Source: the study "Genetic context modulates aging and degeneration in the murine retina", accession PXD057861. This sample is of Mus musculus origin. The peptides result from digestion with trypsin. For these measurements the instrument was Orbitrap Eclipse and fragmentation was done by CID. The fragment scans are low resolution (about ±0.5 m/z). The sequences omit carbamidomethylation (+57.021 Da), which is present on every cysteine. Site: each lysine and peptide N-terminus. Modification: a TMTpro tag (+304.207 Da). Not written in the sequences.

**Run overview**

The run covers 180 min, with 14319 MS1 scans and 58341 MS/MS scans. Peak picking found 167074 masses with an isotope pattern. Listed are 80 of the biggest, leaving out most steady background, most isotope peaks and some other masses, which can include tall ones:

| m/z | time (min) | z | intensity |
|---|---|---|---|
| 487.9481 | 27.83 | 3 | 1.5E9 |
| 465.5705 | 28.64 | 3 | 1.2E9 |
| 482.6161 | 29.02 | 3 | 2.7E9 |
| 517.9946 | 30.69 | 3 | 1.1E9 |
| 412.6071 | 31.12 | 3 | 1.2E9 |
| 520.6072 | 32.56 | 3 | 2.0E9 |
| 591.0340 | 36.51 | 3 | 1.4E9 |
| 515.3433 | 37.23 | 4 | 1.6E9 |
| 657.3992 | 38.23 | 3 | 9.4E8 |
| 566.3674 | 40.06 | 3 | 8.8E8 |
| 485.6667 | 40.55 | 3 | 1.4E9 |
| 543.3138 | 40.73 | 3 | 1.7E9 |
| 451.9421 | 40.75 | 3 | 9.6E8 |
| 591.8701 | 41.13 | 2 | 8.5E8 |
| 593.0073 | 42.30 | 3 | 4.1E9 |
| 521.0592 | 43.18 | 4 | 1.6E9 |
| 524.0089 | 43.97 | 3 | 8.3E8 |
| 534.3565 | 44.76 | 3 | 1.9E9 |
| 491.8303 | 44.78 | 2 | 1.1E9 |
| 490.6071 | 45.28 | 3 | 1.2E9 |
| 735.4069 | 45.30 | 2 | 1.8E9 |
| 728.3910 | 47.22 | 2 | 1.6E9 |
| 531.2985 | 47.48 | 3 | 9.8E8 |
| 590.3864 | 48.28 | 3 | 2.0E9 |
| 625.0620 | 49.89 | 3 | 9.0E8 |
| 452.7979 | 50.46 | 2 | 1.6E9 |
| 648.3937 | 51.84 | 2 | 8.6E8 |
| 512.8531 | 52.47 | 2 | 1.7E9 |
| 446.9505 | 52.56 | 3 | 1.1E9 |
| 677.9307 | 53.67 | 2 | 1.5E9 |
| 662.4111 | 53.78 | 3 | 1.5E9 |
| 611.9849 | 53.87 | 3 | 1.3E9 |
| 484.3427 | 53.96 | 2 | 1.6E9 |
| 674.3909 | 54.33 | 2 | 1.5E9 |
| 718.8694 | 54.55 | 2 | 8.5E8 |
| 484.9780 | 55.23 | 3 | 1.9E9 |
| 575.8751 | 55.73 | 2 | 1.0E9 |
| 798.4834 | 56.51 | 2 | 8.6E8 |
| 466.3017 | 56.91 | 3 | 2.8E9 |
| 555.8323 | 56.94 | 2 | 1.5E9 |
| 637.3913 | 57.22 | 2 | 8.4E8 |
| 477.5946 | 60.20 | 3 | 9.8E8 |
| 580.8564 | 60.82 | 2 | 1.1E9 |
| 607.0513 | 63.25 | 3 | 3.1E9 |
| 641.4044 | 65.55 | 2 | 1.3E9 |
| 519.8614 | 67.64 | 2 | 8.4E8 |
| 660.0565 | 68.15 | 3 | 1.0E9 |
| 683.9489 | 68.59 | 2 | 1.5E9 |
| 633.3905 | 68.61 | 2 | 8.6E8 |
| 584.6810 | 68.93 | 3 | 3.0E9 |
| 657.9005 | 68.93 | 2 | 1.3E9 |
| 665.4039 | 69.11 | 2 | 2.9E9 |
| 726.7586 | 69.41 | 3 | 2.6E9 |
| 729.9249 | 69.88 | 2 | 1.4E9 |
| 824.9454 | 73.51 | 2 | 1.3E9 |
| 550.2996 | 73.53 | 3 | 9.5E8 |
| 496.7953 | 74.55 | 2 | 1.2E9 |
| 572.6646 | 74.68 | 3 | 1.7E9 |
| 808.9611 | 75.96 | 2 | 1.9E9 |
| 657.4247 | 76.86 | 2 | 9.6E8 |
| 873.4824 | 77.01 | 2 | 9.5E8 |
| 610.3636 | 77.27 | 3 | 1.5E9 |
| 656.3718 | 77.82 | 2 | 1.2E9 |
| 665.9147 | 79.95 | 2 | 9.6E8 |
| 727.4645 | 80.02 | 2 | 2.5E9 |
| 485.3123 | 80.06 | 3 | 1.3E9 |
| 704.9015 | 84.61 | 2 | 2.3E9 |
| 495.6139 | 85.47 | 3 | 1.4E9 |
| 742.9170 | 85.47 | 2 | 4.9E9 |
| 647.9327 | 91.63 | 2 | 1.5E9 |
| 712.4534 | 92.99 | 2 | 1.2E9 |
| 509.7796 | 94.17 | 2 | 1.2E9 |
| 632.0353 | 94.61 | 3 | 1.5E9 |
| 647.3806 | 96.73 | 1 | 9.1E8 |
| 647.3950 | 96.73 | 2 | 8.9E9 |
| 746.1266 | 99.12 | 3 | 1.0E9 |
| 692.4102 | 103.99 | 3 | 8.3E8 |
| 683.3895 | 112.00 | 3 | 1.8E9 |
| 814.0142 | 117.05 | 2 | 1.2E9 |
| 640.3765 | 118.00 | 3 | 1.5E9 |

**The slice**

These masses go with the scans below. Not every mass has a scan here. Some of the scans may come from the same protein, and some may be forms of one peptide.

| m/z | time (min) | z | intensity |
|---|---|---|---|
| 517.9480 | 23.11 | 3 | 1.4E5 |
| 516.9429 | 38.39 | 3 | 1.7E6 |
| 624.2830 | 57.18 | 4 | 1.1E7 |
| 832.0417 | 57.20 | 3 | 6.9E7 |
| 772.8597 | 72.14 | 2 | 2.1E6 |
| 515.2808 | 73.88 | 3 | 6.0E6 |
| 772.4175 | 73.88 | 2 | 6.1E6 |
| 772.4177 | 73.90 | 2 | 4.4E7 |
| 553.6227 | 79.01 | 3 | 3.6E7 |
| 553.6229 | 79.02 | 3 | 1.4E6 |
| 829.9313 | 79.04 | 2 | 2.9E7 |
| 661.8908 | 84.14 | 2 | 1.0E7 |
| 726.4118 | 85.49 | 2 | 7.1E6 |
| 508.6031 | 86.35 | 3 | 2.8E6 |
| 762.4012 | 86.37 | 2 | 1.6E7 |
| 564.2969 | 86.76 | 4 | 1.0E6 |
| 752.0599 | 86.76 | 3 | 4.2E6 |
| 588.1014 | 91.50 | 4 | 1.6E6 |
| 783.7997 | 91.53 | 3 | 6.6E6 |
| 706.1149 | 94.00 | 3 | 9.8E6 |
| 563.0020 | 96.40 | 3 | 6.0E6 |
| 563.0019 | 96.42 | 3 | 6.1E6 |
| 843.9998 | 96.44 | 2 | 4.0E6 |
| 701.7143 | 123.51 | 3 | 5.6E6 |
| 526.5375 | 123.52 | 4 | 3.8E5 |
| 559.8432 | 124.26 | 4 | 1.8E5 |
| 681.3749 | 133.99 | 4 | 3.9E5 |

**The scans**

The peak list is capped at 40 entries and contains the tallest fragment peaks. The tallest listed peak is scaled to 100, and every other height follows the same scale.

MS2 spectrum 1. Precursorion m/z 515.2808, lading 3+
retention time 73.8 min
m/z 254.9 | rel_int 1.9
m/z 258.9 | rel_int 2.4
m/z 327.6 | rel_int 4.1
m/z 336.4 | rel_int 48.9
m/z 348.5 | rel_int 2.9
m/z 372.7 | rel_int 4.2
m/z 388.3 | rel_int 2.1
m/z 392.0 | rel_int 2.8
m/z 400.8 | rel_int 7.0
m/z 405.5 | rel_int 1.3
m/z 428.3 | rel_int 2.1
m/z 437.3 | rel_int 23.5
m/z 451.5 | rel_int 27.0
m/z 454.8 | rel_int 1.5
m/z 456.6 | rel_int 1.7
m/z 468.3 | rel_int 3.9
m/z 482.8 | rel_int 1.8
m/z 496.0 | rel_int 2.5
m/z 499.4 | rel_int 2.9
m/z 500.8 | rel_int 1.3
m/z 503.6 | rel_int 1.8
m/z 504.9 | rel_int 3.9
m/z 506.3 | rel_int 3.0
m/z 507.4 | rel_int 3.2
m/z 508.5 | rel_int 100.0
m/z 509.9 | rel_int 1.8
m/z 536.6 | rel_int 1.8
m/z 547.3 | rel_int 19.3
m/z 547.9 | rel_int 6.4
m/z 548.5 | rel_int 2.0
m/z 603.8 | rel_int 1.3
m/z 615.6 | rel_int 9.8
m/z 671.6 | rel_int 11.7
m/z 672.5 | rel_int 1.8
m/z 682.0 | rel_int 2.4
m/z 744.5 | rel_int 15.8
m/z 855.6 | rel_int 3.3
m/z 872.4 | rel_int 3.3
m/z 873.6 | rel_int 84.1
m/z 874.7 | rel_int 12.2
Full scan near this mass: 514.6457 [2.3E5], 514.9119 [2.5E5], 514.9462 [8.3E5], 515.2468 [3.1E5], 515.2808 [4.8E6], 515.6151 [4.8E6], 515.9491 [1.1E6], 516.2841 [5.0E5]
Best match: YFEEYGK, 99%
From: Heterogeneous nuclear ribonucleoproteins A2/B1 (Hnrnpa2b1, O88569)
Annotated peaks: 451.5 (y1+), 508.5 (y2+), 671.6 (y3+), 336.4 (y3++), 400.8 (y4++), 615.6 (b2+), 744.5 (b3+), 873.6 (b4+), 437.3 (b4++), 547.3 (b6++), 392.0 (y4-H2O++), 855.6 (b4-H2O+), 672.5 (y3+ M+1), 874.7 (b4+ M+1)

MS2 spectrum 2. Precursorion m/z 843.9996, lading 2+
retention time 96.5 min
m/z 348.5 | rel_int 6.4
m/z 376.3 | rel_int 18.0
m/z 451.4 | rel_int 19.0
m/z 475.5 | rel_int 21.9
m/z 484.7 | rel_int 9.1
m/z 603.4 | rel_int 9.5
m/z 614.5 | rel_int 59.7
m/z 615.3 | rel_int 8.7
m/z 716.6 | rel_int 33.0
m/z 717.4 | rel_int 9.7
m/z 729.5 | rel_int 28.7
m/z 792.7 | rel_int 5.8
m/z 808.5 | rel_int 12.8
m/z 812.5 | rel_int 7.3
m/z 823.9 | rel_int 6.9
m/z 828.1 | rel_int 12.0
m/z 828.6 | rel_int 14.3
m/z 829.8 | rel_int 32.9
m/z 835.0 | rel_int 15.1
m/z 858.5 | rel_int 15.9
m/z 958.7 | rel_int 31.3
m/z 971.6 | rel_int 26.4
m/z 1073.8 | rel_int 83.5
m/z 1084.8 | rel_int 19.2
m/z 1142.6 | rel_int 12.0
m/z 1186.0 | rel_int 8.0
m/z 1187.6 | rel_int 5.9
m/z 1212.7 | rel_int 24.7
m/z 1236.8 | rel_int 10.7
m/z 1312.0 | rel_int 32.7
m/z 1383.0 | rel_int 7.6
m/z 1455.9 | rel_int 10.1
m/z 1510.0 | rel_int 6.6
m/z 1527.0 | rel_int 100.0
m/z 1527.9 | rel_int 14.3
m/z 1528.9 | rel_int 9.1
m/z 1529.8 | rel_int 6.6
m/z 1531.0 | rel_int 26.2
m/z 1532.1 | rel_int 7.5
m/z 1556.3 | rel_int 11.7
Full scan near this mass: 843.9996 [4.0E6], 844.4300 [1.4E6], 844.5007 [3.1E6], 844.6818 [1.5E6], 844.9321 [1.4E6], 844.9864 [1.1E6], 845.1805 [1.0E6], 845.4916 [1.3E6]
Best match: AVQLLEDYK, 99%
From: Sideroflexin-5 (Sfxn5, Q925N0)
Annotated peaks: 451.4 (y1+), 614.5 (y2+), 729.5 (y3+), 858.5 (y4+), 971.6 (y5+), 1084.8 (y6+), 1212.7 (y7+), 1312.0 (y8+), 376.3 (b1+), 475.5 (b2+), 603.4 (b3+), 716.6 (b4+), 829.8 (b5+), 958.7 (b6+), 1073.8 (b7+), 1236.8 (b8+), 348.5 (a1+), 835.0 (prec-H2O++), 615.3 (y2+ M+1), 717.4 (b4+ M+1)

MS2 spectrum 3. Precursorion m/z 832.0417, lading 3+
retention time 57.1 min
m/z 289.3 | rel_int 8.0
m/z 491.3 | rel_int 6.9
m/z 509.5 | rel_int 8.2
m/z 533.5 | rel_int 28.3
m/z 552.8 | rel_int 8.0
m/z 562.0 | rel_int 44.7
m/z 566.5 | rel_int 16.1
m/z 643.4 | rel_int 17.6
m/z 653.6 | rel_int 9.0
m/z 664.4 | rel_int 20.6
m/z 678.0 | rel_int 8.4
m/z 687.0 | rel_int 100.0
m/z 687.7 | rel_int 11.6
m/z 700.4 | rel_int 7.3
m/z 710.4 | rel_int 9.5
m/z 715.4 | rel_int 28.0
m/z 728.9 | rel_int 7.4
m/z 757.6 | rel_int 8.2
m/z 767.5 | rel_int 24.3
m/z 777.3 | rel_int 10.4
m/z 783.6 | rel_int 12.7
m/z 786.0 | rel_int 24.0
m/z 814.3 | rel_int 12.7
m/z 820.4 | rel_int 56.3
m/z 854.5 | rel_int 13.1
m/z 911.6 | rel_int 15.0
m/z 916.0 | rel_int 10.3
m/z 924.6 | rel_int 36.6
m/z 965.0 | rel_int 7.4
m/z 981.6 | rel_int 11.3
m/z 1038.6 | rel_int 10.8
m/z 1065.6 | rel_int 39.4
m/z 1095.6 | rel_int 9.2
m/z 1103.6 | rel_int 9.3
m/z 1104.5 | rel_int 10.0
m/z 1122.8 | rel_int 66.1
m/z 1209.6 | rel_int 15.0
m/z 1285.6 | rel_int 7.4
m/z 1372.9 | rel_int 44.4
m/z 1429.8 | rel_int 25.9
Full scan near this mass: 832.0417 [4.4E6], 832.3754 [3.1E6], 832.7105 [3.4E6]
Best match: NMGGPYGGGNYGPGGSGGSGGYGGR, 99%
From: Heterogeneous nuclear ribonucleoproteins A2/B1 (Hnrnpa2b1, O88569)
Annotated peaks: 289.3 (y3+), 509.5 (y5+), 566.5 (y6+), 653.6 (y7+), 710.4 (y8+), 767.5 (y9+), 854.5 (y10+), 911.6 (y11+), 1065.6 (y13+), 1122.8 (y14+), 562.0 (y14++), 1285.6 (y15+), 643.4 (y15++), 700.4 (y16++), 728.9 (y17++), 757.6 (y18++), 786.0 (y19++), 916.0 (y21++), 664.4 (b4+), 924.6 (b6+), 981.6 (b7+), 1095.6 (b9+), 1209.6 (b10+), 1372.9 (b11+), 687.0 (b11++), 1429.8 (b12+), 715.4 (b12++), 1103.6 (b22++), 552.8 (y14-H2O++), 783.6 (b14-H2O++), 533.5 (y13++ or b2-NH3+), 1038.6 (b8+ or y24++)

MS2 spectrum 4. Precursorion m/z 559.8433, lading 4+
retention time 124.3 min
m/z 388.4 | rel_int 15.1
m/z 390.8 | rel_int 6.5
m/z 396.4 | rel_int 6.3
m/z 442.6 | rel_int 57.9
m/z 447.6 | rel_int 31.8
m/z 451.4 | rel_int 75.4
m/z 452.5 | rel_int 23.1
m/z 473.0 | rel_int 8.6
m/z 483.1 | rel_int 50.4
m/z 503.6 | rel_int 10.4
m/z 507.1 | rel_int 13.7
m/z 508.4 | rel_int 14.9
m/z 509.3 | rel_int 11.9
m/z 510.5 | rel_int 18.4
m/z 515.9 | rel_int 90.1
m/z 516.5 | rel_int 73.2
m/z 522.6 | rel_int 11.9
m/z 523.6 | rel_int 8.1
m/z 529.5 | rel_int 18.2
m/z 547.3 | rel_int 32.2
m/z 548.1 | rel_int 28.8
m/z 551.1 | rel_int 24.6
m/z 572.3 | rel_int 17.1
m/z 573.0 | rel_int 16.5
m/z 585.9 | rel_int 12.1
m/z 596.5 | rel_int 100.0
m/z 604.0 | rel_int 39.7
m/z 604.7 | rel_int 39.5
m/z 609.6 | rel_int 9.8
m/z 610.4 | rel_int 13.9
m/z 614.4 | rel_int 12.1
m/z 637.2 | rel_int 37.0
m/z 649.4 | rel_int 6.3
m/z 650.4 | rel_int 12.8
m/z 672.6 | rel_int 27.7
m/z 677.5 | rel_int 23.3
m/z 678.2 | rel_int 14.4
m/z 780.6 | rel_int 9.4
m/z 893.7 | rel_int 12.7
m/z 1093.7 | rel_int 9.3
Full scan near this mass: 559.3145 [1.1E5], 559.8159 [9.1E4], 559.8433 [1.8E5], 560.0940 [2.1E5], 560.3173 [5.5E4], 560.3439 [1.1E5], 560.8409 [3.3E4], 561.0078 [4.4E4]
Best match: VNDFLAEIFKK, 99%
From: Cytoskeleton-associated protein 5 (Ckap5, A2AGT5)
Annotated peaks: 451.4 (y1+), 442.6 (y2++), 515.9 (y3++), 572.3 (y4++), 637.2 (y5++), 672.6 (y6++), 780.6 (b4+), 390.8 (b4++), 447.6 (b5++), 483.1 (b6++), 1093.7 (b7+), 547.3 (b7++), 604.0 (b8++), 677.5 (b9++), 893.7 (b10++ or b5+), 452.5 (y1+ M+1)

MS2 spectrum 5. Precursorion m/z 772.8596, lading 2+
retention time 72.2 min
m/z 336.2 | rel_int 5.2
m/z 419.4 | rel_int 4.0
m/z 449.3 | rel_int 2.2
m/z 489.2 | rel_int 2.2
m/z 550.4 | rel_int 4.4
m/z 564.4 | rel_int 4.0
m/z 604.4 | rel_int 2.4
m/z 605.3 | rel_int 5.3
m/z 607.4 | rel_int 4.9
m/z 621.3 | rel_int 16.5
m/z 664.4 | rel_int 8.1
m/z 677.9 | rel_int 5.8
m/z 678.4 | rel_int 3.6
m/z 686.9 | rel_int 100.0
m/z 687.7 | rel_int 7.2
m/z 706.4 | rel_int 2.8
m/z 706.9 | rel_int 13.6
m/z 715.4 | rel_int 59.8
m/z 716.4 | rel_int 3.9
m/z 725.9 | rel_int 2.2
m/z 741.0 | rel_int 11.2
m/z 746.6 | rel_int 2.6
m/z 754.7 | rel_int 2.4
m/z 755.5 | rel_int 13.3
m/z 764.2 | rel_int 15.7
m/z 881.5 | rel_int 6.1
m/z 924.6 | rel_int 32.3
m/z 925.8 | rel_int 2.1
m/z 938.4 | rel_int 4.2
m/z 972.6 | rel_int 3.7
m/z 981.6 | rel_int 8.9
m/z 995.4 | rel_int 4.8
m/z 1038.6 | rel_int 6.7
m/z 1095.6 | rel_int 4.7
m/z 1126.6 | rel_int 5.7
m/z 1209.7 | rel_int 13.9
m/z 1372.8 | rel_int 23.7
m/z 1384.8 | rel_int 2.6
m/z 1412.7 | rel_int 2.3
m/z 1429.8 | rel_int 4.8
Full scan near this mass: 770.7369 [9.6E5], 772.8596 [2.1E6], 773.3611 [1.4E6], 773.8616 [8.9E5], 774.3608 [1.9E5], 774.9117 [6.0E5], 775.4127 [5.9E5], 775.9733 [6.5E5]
Compared with scan 3, this peptide measures about 949.40 Da lighter. Shared peaks include that scan's b4+, b6+, b7+, b9+, b10+, b11+ and b12+. Moved by the same mass: scan 3's y15+ to 336.2 (y3+ here).
Best match: NMGGPYGGGNYGP, 99%
From: Heterogeneous nuclear ribonucleoproteins A2/B1 (Hnrnpa2b1, O88569)
Annotated peaks: 336.2 (y3+), 564.4 (y6+), 621.3 (y7+), 881.5 (y9+), 938.4 (y10+), 995.4 (y11+), 1126.6 (y12+), 419.4 (b1+), 550.4 (b2+), 607.4 (b3+), 664.4 (b4+), 924.6 (b6+), 981.6 (b7+), 1038.6 (b8+), 1095.6 (b9+), 1209.7 (b10+), 1372.8 (b11+), 1429.8 (b12+), 489.2 (y5-H2O+), 604.4 (y7-NH3+), 1412.7 (b12-NH3+), 764.2 (prec-H2O++), 925.8 (b6+ M+1)

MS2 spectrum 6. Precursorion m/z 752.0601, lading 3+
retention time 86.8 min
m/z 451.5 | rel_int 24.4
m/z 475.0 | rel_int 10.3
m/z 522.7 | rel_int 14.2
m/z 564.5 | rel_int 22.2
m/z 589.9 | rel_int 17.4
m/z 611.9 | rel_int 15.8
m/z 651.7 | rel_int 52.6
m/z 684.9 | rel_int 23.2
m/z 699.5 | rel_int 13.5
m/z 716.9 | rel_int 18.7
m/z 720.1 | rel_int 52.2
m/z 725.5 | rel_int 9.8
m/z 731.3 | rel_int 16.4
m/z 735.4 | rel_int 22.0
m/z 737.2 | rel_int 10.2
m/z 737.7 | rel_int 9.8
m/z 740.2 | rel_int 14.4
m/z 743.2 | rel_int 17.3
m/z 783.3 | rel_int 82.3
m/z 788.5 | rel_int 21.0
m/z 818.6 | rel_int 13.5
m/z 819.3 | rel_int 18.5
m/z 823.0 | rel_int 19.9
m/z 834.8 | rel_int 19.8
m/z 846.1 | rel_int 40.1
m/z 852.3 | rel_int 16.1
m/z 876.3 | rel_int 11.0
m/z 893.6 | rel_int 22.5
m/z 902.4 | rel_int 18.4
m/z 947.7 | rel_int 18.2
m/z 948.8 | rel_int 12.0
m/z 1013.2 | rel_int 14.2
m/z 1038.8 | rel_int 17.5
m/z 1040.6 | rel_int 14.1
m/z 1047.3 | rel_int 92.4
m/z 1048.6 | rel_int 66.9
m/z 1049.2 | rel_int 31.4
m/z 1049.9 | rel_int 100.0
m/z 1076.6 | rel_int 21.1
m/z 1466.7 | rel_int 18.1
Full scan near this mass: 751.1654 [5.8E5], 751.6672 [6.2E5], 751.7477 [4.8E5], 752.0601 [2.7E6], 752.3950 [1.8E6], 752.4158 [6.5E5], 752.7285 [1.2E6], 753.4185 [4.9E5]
Best match: EWDVLETECHSLK, 99%
From: Sarcolemmal membrane-associated protein (Slmap, Q3URD3)
Annotated peaks: 451.5 (y1+), 564.5 (y2+), 651.7 (y3+), 788.5 (y4+), 735.4 (b3+), 947.7 (b5+), 1076.6 (b6+), 1466.7 (b9+), 846.1 (b11++), 893.6 (b12-H2O++)

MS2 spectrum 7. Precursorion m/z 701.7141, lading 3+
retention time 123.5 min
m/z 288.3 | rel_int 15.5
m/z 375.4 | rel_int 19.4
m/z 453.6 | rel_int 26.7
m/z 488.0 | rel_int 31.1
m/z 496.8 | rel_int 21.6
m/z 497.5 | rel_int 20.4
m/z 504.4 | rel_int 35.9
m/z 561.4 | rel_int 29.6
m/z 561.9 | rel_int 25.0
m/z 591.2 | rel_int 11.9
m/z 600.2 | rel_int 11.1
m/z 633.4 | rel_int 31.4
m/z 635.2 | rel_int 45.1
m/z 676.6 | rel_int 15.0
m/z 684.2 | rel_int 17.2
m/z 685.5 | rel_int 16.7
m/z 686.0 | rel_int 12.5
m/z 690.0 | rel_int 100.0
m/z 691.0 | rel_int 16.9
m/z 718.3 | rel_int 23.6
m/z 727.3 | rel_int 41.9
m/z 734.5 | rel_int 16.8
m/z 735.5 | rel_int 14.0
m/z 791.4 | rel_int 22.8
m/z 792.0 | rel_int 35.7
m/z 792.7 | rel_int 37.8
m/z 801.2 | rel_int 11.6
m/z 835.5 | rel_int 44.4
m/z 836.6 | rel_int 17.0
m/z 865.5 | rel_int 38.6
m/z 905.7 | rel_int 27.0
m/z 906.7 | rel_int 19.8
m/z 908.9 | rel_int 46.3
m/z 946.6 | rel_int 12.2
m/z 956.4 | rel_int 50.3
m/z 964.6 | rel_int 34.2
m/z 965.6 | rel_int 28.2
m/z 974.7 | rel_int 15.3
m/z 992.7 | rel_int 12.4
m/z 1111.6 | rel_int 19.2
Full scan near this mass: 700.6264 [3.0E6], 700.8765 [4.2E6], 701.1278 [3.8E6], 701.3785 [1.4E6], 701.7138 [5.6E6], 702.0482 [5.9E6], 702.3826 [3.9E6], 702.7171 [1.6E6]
Best match: LFIGGLSFETTEESLR, 99%
From: Heterogeneous nuclear ribonucleoproteins A2/B1 (Hnrnpa2b1, O88569)
Annotated peaks: 288.3 (y2+), 375.4 (y3+), 504.4 (y4+), 633.4 (y5+), 734.5 (y6+), 835.5 (y7+), 964.6 (y8+), 1111.6 (y9+), 600.2 (y10++), 792.7 (b5+), 905.7 (b6+), 453.6 (b6++), 992.7 (b7+), 635.2 (b9++), 908.9 (b14++), 974.7 (b7-H2O+), 956.4 (b15-H2O++), 676.6 (b10-H2O++ or y12-NH3++), 836.6 (y7+ M+1), 906.7 (b6+ M+1)

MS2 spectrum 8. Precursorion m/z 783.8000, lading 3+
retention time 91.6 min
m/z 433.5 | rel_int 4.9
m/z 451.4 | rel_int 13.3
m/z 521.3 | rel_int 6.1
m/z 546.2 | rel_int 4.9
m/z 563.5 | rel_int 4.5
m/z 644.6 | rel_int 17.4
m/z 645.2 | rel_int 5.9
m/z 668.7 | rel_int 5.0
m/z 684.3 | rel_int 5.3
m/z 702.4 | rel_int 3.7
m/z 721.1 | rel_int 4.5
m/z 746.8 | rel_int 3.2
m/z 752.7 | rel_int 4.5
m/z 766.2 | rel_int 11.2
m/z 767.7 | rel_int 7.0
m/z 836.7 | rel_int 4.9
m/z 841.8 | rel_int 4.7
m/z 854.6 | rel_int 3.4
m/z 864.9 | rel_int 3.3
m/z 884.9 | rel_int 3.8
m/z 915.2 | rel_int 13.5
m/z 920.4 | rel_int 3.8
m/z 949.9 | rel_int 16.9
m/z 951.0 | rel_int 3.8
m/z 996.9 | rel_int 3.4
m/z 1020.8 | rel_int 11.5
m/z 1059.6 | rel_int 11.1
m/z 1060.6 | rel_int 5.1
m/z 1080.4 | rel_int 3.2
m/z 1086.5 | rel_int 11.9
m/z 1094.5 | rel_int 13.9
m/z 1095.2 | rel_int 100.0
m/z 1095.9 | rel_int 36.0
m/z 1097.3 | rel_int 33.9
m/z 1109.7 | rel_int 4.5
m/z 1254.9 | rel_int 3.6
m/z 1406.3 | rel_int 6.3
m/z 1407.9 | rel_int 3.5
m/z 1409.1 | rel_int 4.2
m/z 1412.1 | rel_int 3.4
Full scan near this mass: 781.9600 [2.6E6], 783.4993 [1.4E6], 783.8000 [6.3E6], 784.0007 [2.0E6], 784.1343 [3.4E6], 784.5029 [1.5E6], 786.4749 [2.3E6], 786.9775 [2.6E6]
Best match: TDFVSLQEELKK, 99%
From: Sarcolemmal membrane-associated protein (Slmap, Q3URD3)
Annotated peaks: 451.4 (y1+), 996.9 (y3+), 563.5 (y4++), 1254.9 (y5+), 841.8 (y9++), 915.2 (y10++), 521.3 (b2+), 767.7 (b4+), 854.6 (b5+), 1095.9 (b7+), 949.9 (b11++), 433.5 (y1-H2O+), 836.7 (b5-H2O+)

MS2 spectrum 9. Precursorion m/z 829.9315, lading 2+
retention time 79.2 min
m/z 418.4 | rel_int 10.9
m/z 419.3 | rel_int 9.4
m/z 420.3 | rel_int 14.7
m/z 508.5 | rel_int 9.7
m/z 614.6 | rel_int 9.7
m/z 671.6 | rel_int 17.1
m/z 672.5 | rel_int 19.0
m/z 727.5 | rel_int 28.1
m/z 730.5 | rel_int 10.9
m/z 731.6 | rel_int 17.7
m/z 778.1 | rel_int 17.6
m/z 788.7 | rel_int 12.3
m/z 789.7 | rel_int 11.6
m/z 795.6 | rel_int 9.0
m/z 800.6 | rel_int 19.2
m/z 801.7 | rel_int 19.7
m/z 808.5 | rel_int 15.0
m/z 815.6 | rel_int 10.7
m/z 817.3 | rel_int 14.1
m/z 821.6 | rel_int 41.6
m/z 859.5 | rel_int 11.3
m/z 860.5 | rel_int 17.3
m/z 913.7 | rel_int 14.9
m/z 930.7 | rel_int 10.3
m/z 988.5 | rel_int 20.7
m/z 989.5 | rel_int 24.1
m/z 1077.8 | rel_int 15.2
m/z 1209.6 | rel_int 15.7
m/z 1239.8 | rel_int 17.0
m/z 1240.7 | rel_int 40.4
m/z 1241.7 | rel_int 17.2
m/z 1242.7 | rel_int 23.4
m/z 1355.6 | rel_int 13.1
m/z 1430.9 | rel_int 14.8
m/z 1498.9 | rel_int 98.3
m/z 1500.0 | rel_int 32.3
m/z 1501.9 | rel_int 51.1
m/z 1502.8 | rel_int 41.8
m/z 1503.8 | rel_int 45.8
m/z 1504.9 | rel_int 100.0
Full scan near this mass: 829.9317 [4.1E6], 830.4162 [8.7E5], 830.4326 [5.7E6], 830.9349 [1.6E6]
Compared with scan 1, the neutral mass is about 115.03 Da heavier. Shared peaks include scan 1's y2+ and y3+. Shifted by that mass: that scan's b2+ to 730.5 (b3+ here), b3+ to 859.5 (b4+ here), b4+ to 988.5 (b5+ here).
Best match: DYFEEYGK, 90%
From: Heterogeneous nuclear ribonucleoproteins A2/B1 (Hnrnpa2b1, O88569)
Annotated peaks: 508.5 (y2+), 671.6 (y3+), 800.6 (y4+), 1239.8 (y7+), 420.3 (b1+), 730.5 (b3+), 859.5 (b4+), 988.5 (b5+)

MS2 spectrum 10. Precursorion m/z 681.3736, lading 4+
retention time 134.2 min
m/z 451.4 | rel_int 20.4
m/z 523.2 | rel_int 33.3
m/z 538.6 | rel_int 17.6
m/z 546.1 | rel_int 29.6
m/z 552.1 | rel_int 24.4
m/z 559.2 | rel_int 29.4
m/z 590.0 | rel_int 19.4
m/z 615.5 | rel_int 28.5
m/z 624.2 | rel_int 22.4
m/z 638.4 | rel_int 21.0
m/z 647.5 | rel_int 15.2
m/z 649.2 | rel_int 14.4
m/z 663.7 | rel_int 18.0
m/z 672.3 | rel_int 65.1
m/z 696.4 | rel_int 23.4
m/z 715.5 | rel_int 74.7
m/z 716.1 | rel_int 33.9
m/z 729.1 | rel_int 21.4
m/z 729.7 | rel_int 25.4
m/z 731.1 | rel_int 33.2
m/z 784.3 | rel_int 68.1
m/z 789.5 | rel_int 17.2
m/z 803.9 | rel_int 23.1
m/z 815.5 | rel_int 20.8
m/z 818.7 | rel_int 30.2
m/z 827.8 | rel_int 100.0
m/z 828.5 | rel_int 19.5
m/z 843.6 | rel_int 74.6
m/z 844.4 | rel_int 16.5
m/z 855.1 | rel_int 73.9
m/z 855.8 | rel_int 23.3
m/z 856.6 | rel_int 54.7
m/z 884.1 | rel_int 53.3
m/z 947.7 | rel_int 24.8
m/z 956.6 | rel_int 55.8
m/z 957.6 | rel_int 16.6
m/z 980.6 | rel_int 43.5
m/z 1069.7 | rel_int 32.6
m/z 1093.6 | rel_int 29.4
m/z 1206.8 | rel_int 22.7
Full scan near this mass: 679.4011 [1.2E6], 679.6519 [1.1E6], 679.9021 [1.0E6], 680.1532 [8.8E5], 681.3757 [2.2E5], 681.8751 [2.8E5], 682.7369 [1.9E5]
Best match: LDYFLLSHSLLPALCDSK with a sodium ion in place of a proton (+21.982 Da); the site is not settled, 90%
From: DNA repair nuclease/redox regulator APEX1 (Apex1, P28352)
Annotated peaks: 451.4 (y1+), 538.6 (y2+), 615.5 (y8++), 672.3 (y9++), 715.5 (y10++), 784.3 (y11++), 523.2 (y11+++), 827.8 (y12++), 552.1 (y12+++), 884.1 (y13++), 590.0 (y13+++), 731.1 (y16+++), 696.4 (b3+), 843.6 (b4+), 956.6 (b5+), 1069.7 (b6+), 647.5 (b8++), 803.9 (b11++), 815.5 (a4+), 844.4 (b4+ M+1), 957.6 (b5+ M+1)

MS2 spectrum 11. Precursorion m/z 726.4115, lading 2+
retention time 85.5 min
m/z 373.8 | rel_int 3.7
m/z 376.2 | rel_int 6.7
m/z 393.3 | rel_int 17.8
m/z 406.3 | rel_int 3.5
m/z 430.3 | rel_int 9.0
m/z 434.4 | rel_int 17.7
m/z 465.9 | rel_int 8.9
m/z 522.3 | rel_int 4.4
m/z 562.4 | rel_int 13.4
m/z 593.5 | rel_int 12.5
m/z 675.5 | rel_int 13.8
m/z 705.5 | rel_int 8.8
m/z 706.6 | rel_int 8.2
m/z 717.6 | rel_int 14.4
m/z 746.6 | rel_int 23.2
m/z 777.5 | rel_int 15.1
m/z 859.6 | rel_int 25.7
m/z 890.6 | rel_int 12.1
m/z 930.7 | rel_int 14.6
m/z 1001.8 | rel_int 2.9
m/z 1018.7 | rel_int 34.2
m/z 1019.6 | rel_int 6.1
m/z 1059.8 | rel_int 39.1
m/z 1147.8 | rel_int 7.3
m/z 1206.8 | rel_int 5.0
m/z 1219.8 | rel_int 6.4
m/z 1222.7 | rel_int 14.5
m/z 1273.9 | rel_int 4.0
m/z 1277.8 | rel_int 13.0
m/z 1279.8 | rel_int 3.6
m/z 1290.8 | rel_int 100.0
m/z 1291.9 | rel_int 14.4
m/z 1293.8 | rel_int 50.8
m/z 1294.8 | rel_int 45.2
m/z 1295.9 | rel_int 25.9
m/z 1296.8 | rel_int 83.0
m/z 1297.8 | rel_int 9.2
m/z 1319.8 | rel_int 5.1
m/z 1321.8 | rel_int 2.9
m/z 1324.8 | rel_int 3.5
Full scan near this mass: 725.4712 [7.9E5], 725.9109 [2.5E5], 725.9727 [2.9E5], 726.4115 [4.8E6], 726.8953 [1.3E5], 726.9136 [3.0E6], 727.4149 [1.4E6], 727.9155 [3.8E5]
Best match: EQLAIAEFAR, 99%
From: T-complex protein 1 subunit alpha (Tcp1, P11983)
Annotated peaks: 393.3 (y3+), 522.3 (y4+), 593.5 (y5+), 777.5 (y7+), 890.6 (y8+), 1018.7 (y9+), 434.4 (b1+), 562.4 (b2+), 675.5 (b3+), 746.6 (b4+), 859.6 (b5+), 930.7 (b6+), 1059.8 (b7+), 1206.8 (b8+), 1277.8 (b9+), 376.2 (y3-NH3+), 1001.8 (y9-NH3+), 406.3 (a1+), 717.6 (prec-H2O++), 1019.6 (y9+ M+1)

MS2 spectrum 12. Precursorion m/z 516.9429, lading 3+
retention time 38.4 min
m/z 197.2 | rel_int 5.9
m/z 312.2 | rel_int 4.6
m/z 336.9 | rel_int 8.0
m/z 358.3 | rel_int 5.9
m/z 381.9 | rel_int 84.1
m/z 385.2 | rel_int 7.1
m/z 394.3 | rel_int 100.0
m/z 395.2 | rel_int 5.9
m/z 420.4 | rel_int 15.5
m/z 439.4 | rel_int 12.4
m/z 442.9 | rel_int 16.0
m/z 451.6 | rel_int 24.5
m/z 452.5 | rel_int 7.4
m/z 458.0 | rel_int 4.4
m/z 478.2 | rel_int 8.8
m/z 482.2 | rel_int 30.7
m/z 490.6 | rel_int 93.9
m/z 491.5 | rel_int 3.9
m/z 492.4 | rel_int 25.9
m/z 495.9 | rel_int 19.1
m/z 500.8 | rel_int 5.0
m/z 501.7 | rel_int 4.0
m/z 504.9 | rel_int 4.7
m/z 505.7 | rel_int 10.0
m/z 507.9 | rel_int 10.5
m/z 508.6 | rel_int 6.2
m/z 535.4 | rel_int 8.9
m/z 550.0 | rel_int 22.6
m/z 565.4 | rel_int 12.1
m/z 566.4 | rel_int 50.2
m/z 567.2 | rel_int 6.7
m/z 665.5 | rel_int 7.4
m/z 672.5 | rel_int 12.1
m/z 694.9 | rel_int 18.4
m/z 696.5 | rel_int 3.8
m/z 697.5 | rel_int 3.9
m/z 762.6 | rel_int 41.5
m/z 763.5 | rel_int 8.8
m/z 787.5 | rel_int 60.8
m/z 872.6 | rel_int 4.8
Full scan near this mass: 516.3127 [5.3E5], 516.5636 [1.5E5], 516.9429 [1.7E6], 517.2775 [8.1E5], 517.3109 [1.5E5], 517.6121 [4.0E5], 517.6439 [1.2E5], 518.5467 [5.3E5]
Best match: DDHDPVDK, 99%
From: Heterogeneous nuclear ribonucleoproteins A2/B1 (Hnrnpa2b1, O88569)
Annotated peaks: 451.6 (y1+), 566.4 (y2+), 665.5 (y3+), 762.6 (y4+), 381.9 (y4++), 439.4 (y5++), 507.9 (y6++), 565.4 (y7++), 420.4 (b1+), 535.4 (b2+), 672.5 (b3+), 336.9 (b3++), 787.5 (b4+), 394.3 (b4++), 442.9 (b5++), 492.4 (b6++), 550.0 (b7++), 452.5 (y1+ M+1), 567.2 (y2+ M+1), 763.5 (y4+ M+1)

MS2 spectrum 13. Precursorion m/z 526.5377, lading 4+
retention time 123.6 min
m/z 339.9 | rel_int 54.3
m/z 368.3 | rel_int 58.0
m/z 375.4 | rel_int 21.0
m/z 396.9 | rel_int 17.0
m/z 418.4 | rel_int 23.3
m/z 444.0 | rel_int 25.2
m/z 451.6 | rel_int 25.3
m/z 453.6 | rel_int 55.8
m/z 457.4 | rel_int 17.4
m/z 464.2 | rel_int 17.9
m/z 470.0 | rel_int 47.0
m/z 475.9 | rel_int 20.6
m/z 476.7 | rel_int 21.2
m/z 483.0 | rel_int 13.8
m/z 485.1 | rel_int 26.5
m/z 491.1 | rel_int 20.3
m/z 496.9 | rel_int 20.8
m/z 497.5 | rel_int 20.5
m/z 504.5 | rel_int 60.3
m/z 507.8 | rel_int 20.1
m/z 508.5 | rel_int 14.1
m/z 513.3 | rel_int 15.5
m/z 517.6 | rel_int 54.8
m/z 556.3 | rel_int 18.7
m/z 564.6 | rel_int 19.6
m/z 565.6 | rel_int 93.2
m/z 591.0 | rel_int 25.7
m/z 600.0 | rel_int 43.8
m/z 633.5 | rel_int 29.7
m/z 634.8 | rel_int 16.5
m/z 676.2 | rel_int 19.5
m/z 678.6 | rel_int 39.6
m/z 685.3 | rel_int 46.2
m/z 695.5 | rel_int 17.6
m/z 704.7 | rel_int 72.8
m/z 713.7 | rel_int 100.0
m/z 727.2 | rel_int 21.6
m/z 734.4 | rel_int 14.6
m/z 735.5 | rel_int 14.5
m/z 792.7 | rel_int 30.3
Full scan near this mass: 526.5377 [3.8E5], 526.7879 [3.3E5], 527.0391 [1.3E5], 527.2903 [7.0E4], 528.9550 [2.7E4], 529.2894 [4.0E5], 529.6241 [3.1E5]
The same neutral mass as scan 7, at another charge and at about the same time. Shared peaks include scan 7's b5+, y3+, y4+, y5+, y6+ and y10++.
Best match: LFIGGLSFETTEESLR, 99%
From: Heterogeneous nuclear ribonucleoproteins A2/B1 (Hnrnpa2b1, O88569)
Annotated peaks: 375.4 (y3+), 504.5 (y4+), 633.5 (y5+), 734.4 (y6+), 483.0 (y8++), 556.3 (y9++), 600.0 (y10++), 685.3 (y12++), 713.7 (y13++), 565.6 (b2+), 678.6 (b3+), 792.7 (b5+), 727.2 (b11-H2O++), 418.4 (b1+ or y7++)

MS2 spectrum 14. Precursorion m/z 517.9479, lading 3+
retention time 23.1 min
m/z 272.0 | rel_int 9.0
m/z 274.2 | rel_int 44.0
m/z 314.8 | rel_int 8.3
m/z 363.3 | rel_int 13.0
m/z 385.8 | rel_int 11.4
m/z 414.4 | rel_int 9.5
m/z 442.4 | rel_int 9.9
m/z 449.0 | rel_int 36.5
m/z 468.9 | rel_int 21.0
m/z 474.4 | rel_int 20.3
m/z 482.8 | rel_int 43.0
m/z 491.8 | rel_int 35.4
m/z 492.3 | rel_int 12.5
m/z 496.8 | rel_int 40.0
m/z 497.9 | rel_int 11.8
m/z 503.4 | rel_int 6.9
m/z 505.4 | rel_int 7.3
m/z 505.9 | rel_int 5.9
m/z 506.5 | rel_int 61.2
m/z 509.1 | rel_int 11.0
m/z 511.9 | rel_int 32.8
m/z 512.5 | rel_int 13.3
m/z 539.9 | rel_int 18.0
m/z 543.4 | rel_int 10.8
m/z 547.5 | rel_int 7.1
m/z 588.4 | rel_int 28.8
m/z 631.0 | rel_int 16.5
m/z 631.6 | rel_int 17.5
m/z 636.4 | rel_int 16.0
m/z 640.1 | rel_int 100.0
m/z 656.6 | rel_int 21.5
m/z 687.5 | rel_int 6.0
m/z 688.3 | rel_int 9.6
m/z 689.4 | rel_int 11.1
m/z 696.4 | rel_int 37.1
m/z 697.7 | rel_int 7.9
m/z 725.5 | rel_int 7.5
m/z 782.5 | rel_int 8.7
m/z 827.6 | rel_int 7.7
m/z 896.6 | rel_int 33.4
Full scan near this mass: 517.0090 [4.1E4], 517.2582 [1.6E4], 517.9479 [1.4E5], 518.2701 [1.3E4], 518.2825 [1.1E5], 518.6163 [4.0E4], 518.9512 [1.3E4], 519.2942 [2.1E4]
Best match: HTINGHNAEVR, 99%
From: Heterogeneous nuclear ribonucleoproteins A2/B1 (Hnrnpa2b1, O88569)
Annotated peaks: 274.2 (y2+), 474.4 (y4+), 588.4 (y5+), 725.5 (y6+), 363.3 (y6++), 782.5 (y7+), 896.6 (y8+), 449.0 (y8++), 505.4 (y9++), 442.4 (b1+), 543.4 (b2+), 656.6 (b3+), 385.8 (b4++), 827.6 (b5+), 482.8 (b6++), 539.9 (b7++), 640.1 (b9++), 689.4 (b10++), 631.0 (b9-H2O++), 414.4 (b5++ or a1+)

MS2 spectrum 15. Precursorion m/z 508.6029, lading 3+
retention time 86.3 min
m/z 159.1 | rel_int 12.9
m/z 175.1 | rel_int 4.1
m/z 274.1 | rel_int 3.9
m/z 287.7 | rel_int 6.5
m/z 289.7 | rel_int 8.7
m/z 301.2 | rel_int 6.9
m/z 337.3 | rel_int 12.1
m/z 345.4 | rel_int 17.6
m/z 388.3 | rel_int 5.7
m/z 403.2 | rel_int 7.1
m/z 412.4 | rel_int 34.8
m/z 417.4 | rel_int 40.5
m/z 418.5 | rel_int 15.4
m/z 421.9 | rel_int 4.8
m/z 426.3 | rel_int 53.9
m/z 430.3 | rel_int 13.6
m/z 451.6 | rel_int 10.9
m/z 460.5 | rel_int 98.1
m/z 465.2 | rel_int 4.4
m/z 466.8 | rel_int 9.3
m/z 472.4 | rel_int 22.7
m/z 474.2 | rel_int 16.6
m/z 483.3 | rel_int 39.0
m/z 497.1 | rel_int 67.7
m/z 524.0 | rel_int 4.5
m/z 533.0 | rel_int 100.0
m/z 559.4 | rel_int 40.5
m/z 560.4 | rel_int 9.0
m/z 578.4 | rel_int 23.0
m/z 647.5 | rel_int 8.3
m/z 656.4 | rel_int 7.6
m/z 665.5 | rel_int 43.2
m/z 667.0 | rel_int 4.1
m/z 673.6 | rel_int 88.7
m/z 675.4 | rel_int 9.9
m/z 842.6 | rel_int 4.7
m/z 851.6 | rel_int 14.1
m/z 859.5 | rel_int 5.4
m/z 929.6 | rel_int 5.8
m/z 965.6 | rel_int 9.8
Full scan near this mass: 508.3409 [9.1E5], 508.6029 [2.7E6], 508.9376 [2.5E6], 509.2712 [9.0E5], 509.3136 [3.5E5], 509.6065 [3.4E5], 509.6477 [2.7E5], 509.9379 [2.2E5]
Best match: ICSWNVDGLR, 99%
From: DNA repair nuclease/redox regulator APEX1 (Apex1, P28352)
Annotated peaks: 175.1 (y1+), 345.4 (y3+), 460.5 (y4+), 559.4 (y5+), 673.6 (y6+), 337.3 (y6++), 859.5 (y7+), 430.3 (y7++), 474.2 (y8++), 578.4 (b2+), 665.5 (b3+), 851.6 (b4+), 965.6 (b5+), 483.3 (b5++), 533.0 (b6++), 675.4 (b9++), 656.4 (y6-NH3+), 842.6 (y7-NH3+), 929.6 (y8-NH3+), 647.5 (b3-H2O+), 524.0 (b6-H2O++), 159.1 (imm(W))

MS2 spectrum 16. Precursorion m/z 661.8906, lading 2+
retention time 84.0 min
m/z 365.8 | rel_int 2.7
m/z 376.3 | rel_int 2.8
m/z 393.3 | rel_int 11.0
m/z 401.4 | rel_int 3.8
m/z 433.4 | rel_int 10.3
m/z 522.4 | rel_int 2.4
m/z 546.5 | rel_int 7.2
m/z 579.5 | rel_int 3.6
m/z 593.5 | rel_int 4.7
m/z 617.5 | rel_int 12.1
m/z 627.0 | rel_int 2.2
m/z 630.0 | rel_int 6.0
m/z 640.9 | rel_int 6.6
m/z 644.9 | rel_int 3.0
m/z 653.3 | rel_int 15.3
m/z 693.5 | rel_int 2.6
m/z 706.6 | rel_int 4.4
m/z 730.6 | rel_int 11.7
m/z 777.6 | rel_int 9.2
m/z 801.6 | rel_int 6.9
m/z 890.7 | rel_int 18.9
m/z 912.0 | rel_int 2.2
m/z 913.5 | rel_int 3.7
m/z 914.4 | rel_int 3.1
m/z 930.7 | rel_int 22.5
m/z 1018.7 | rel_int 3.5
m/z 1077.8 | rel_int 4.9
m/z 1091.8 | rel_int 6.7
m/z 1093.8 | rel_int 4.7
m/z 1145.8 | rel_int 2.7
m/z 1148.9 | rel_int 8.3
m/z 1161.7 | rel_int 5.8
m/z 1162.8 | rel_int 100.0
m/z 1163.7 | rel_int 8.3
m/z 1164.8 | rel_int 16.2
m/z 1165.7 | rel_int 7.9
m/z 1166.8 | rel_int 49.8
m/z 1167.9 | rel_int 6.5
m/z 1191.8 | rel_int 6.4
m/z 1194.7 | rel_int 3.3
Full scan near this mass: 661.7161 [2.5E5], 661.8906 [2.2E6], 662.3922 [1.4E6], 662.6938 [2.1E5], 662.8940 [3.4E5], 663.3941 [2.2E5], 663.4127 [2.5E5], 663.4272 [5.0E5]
Against scan 11, this peptide measures about 129.04 Da lighter. Recurring here: that scan's y3+, y4+, y5+, y7+ and y8+. Moved by the same mass: scan 11's b2+ to 433.4 (b1+ here), b3+ to 546.5 (b2+ here), b4+ to 617.5 (b3+ here), b5+ to 730.6 (b4+ here), b6+ to 801.6 (b5+ here).
Best match: QLAIAEFAR, 99%
From: T-complex protein 1 subunit alpha (Tcp1, P11983)
Annotated peaks: 393.3 (y3+), 522.4 (y4+), 593.5 (y5+), 706.6 (y6+), 777.6 (y7+), 890.7 (y8+), 433.4 (b1+), 546.5 (b2+), 617.5 (b3+), 730.6 (b4+), 801.6 (b5+), 930.7 (b6+), 1077.8 (b7+), 1148.9 (b8+), 376.3 (y3-NH3+), 653.3 (prec-H2O++)

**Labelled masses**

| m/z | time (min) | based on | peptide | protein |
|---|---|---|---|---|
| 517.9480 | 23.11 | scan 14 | HTINGHNAEVR | Hnrnpa2b1 |
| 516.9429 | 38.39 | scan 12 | DDHDPVDK | Hnrnpa2b1 |
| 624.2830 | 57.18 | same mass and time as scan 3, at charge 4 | NMGGPYGGGNYGPGGSGGSGGYGGR | Hnrnpa2b1 |
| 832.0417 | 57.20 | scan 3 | NMGGPYGGGNYGPGGSGGSGGYGGR | Hnrnpa2b1 |
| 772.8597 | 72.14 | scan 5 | NMGGPYGGGNYGP | Hnrnpa2b1 |
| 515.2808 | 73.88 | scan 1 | YFEEYGK | Hnrnpa2b1 |
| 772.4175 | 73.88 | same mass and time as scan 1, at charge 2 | YFEEYGK | Hnrnpa2b1 |
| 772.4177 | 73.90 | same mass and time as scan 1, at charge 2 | YFEEYGK | Hnrnpa2b1 |
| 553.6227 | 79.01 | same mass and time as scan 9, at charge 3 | DYFEEYGK | Hnrnpa2b1 |
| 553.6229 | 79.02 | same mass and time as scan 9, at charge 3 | DYFEEYGK | Hnrnpa2b1 |
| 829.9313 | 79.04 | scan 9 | DYFEEYGK | Hnrnpa2b1 |
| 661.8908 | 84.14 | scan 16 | QLAIAEFAR | Tcp1 |
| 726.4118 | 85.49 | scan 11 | EQLAIAEFAR | Tcp1 |
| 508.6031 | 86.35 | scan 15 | ICSWNVDGLR | Apex1 |
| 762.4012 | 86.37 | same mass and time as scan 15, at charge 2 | ICSWNVDGLR | Apex1 |
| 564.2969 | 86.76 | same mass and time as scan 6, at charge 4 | EWDVLETECHSLK | Slmap |
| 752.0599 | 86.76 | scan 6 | EWDVLETECHSLK | Slmap |
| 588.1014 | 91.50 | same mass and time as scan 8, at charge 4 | TDFVSLQEELKK | Slmap |
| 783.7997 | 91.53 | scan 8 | TDFVSLQEELKK | Slmap |
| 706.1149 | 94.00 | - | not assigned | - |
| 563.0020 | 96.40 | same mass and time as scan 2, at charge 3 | AVQLLEDYK | Sfxn5 |
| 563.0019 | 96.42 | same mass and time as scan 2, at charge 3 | AVQLLEDYK | Sfxn5 |
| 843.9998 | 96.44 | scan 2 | AVQLLEDYK | Sfxn5 |
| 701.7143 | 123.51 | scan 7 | LFIGGLSFETTEESLR | Hnrnpa2b1 |
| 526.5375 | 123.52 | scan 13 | LFIGGLSFETTEESLR | Hnrnpa2b1 |
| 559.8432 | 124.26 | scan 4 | VNDFLAEIFKK | Ckap5 |
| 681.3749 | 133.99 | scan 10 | LDYFLLSHSLLPALCDSK with a sodium ion in place of a proton (+21.982 Da); the site is not settled | Apex1 |

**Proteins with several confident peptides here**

- Scans 1, 3, 5, 7, 9, 12, 13 and 14: 7 peptides of Heterogeneous nuclear ribonucleoproteins A2/B1 (Hnrnpa2b1, O88569). These scans cover residues 23-38, 130-137, 161-168, 175-185 and 326-350 of its 353 residues.
- Scans 6 and 8: 2 peptides of Sarcolemmal membrane-associated protein (Slmap, Q3URD3). These scans cover residues 617-628 and 682-694 of its 845 residues.
- Scans 10 and 15: 2 peptides of DNA repair nuclease/redox regulator APEX1 (Apex1, P28352). These scans cover residues 63-72 and 281-298 of its 317 residues.
- Scans 11 and 16: 2 peptides of T-complex protein 1 subunit alpha (Tcp1, P11983). These scans cover residues 434-443 of its 556 residues.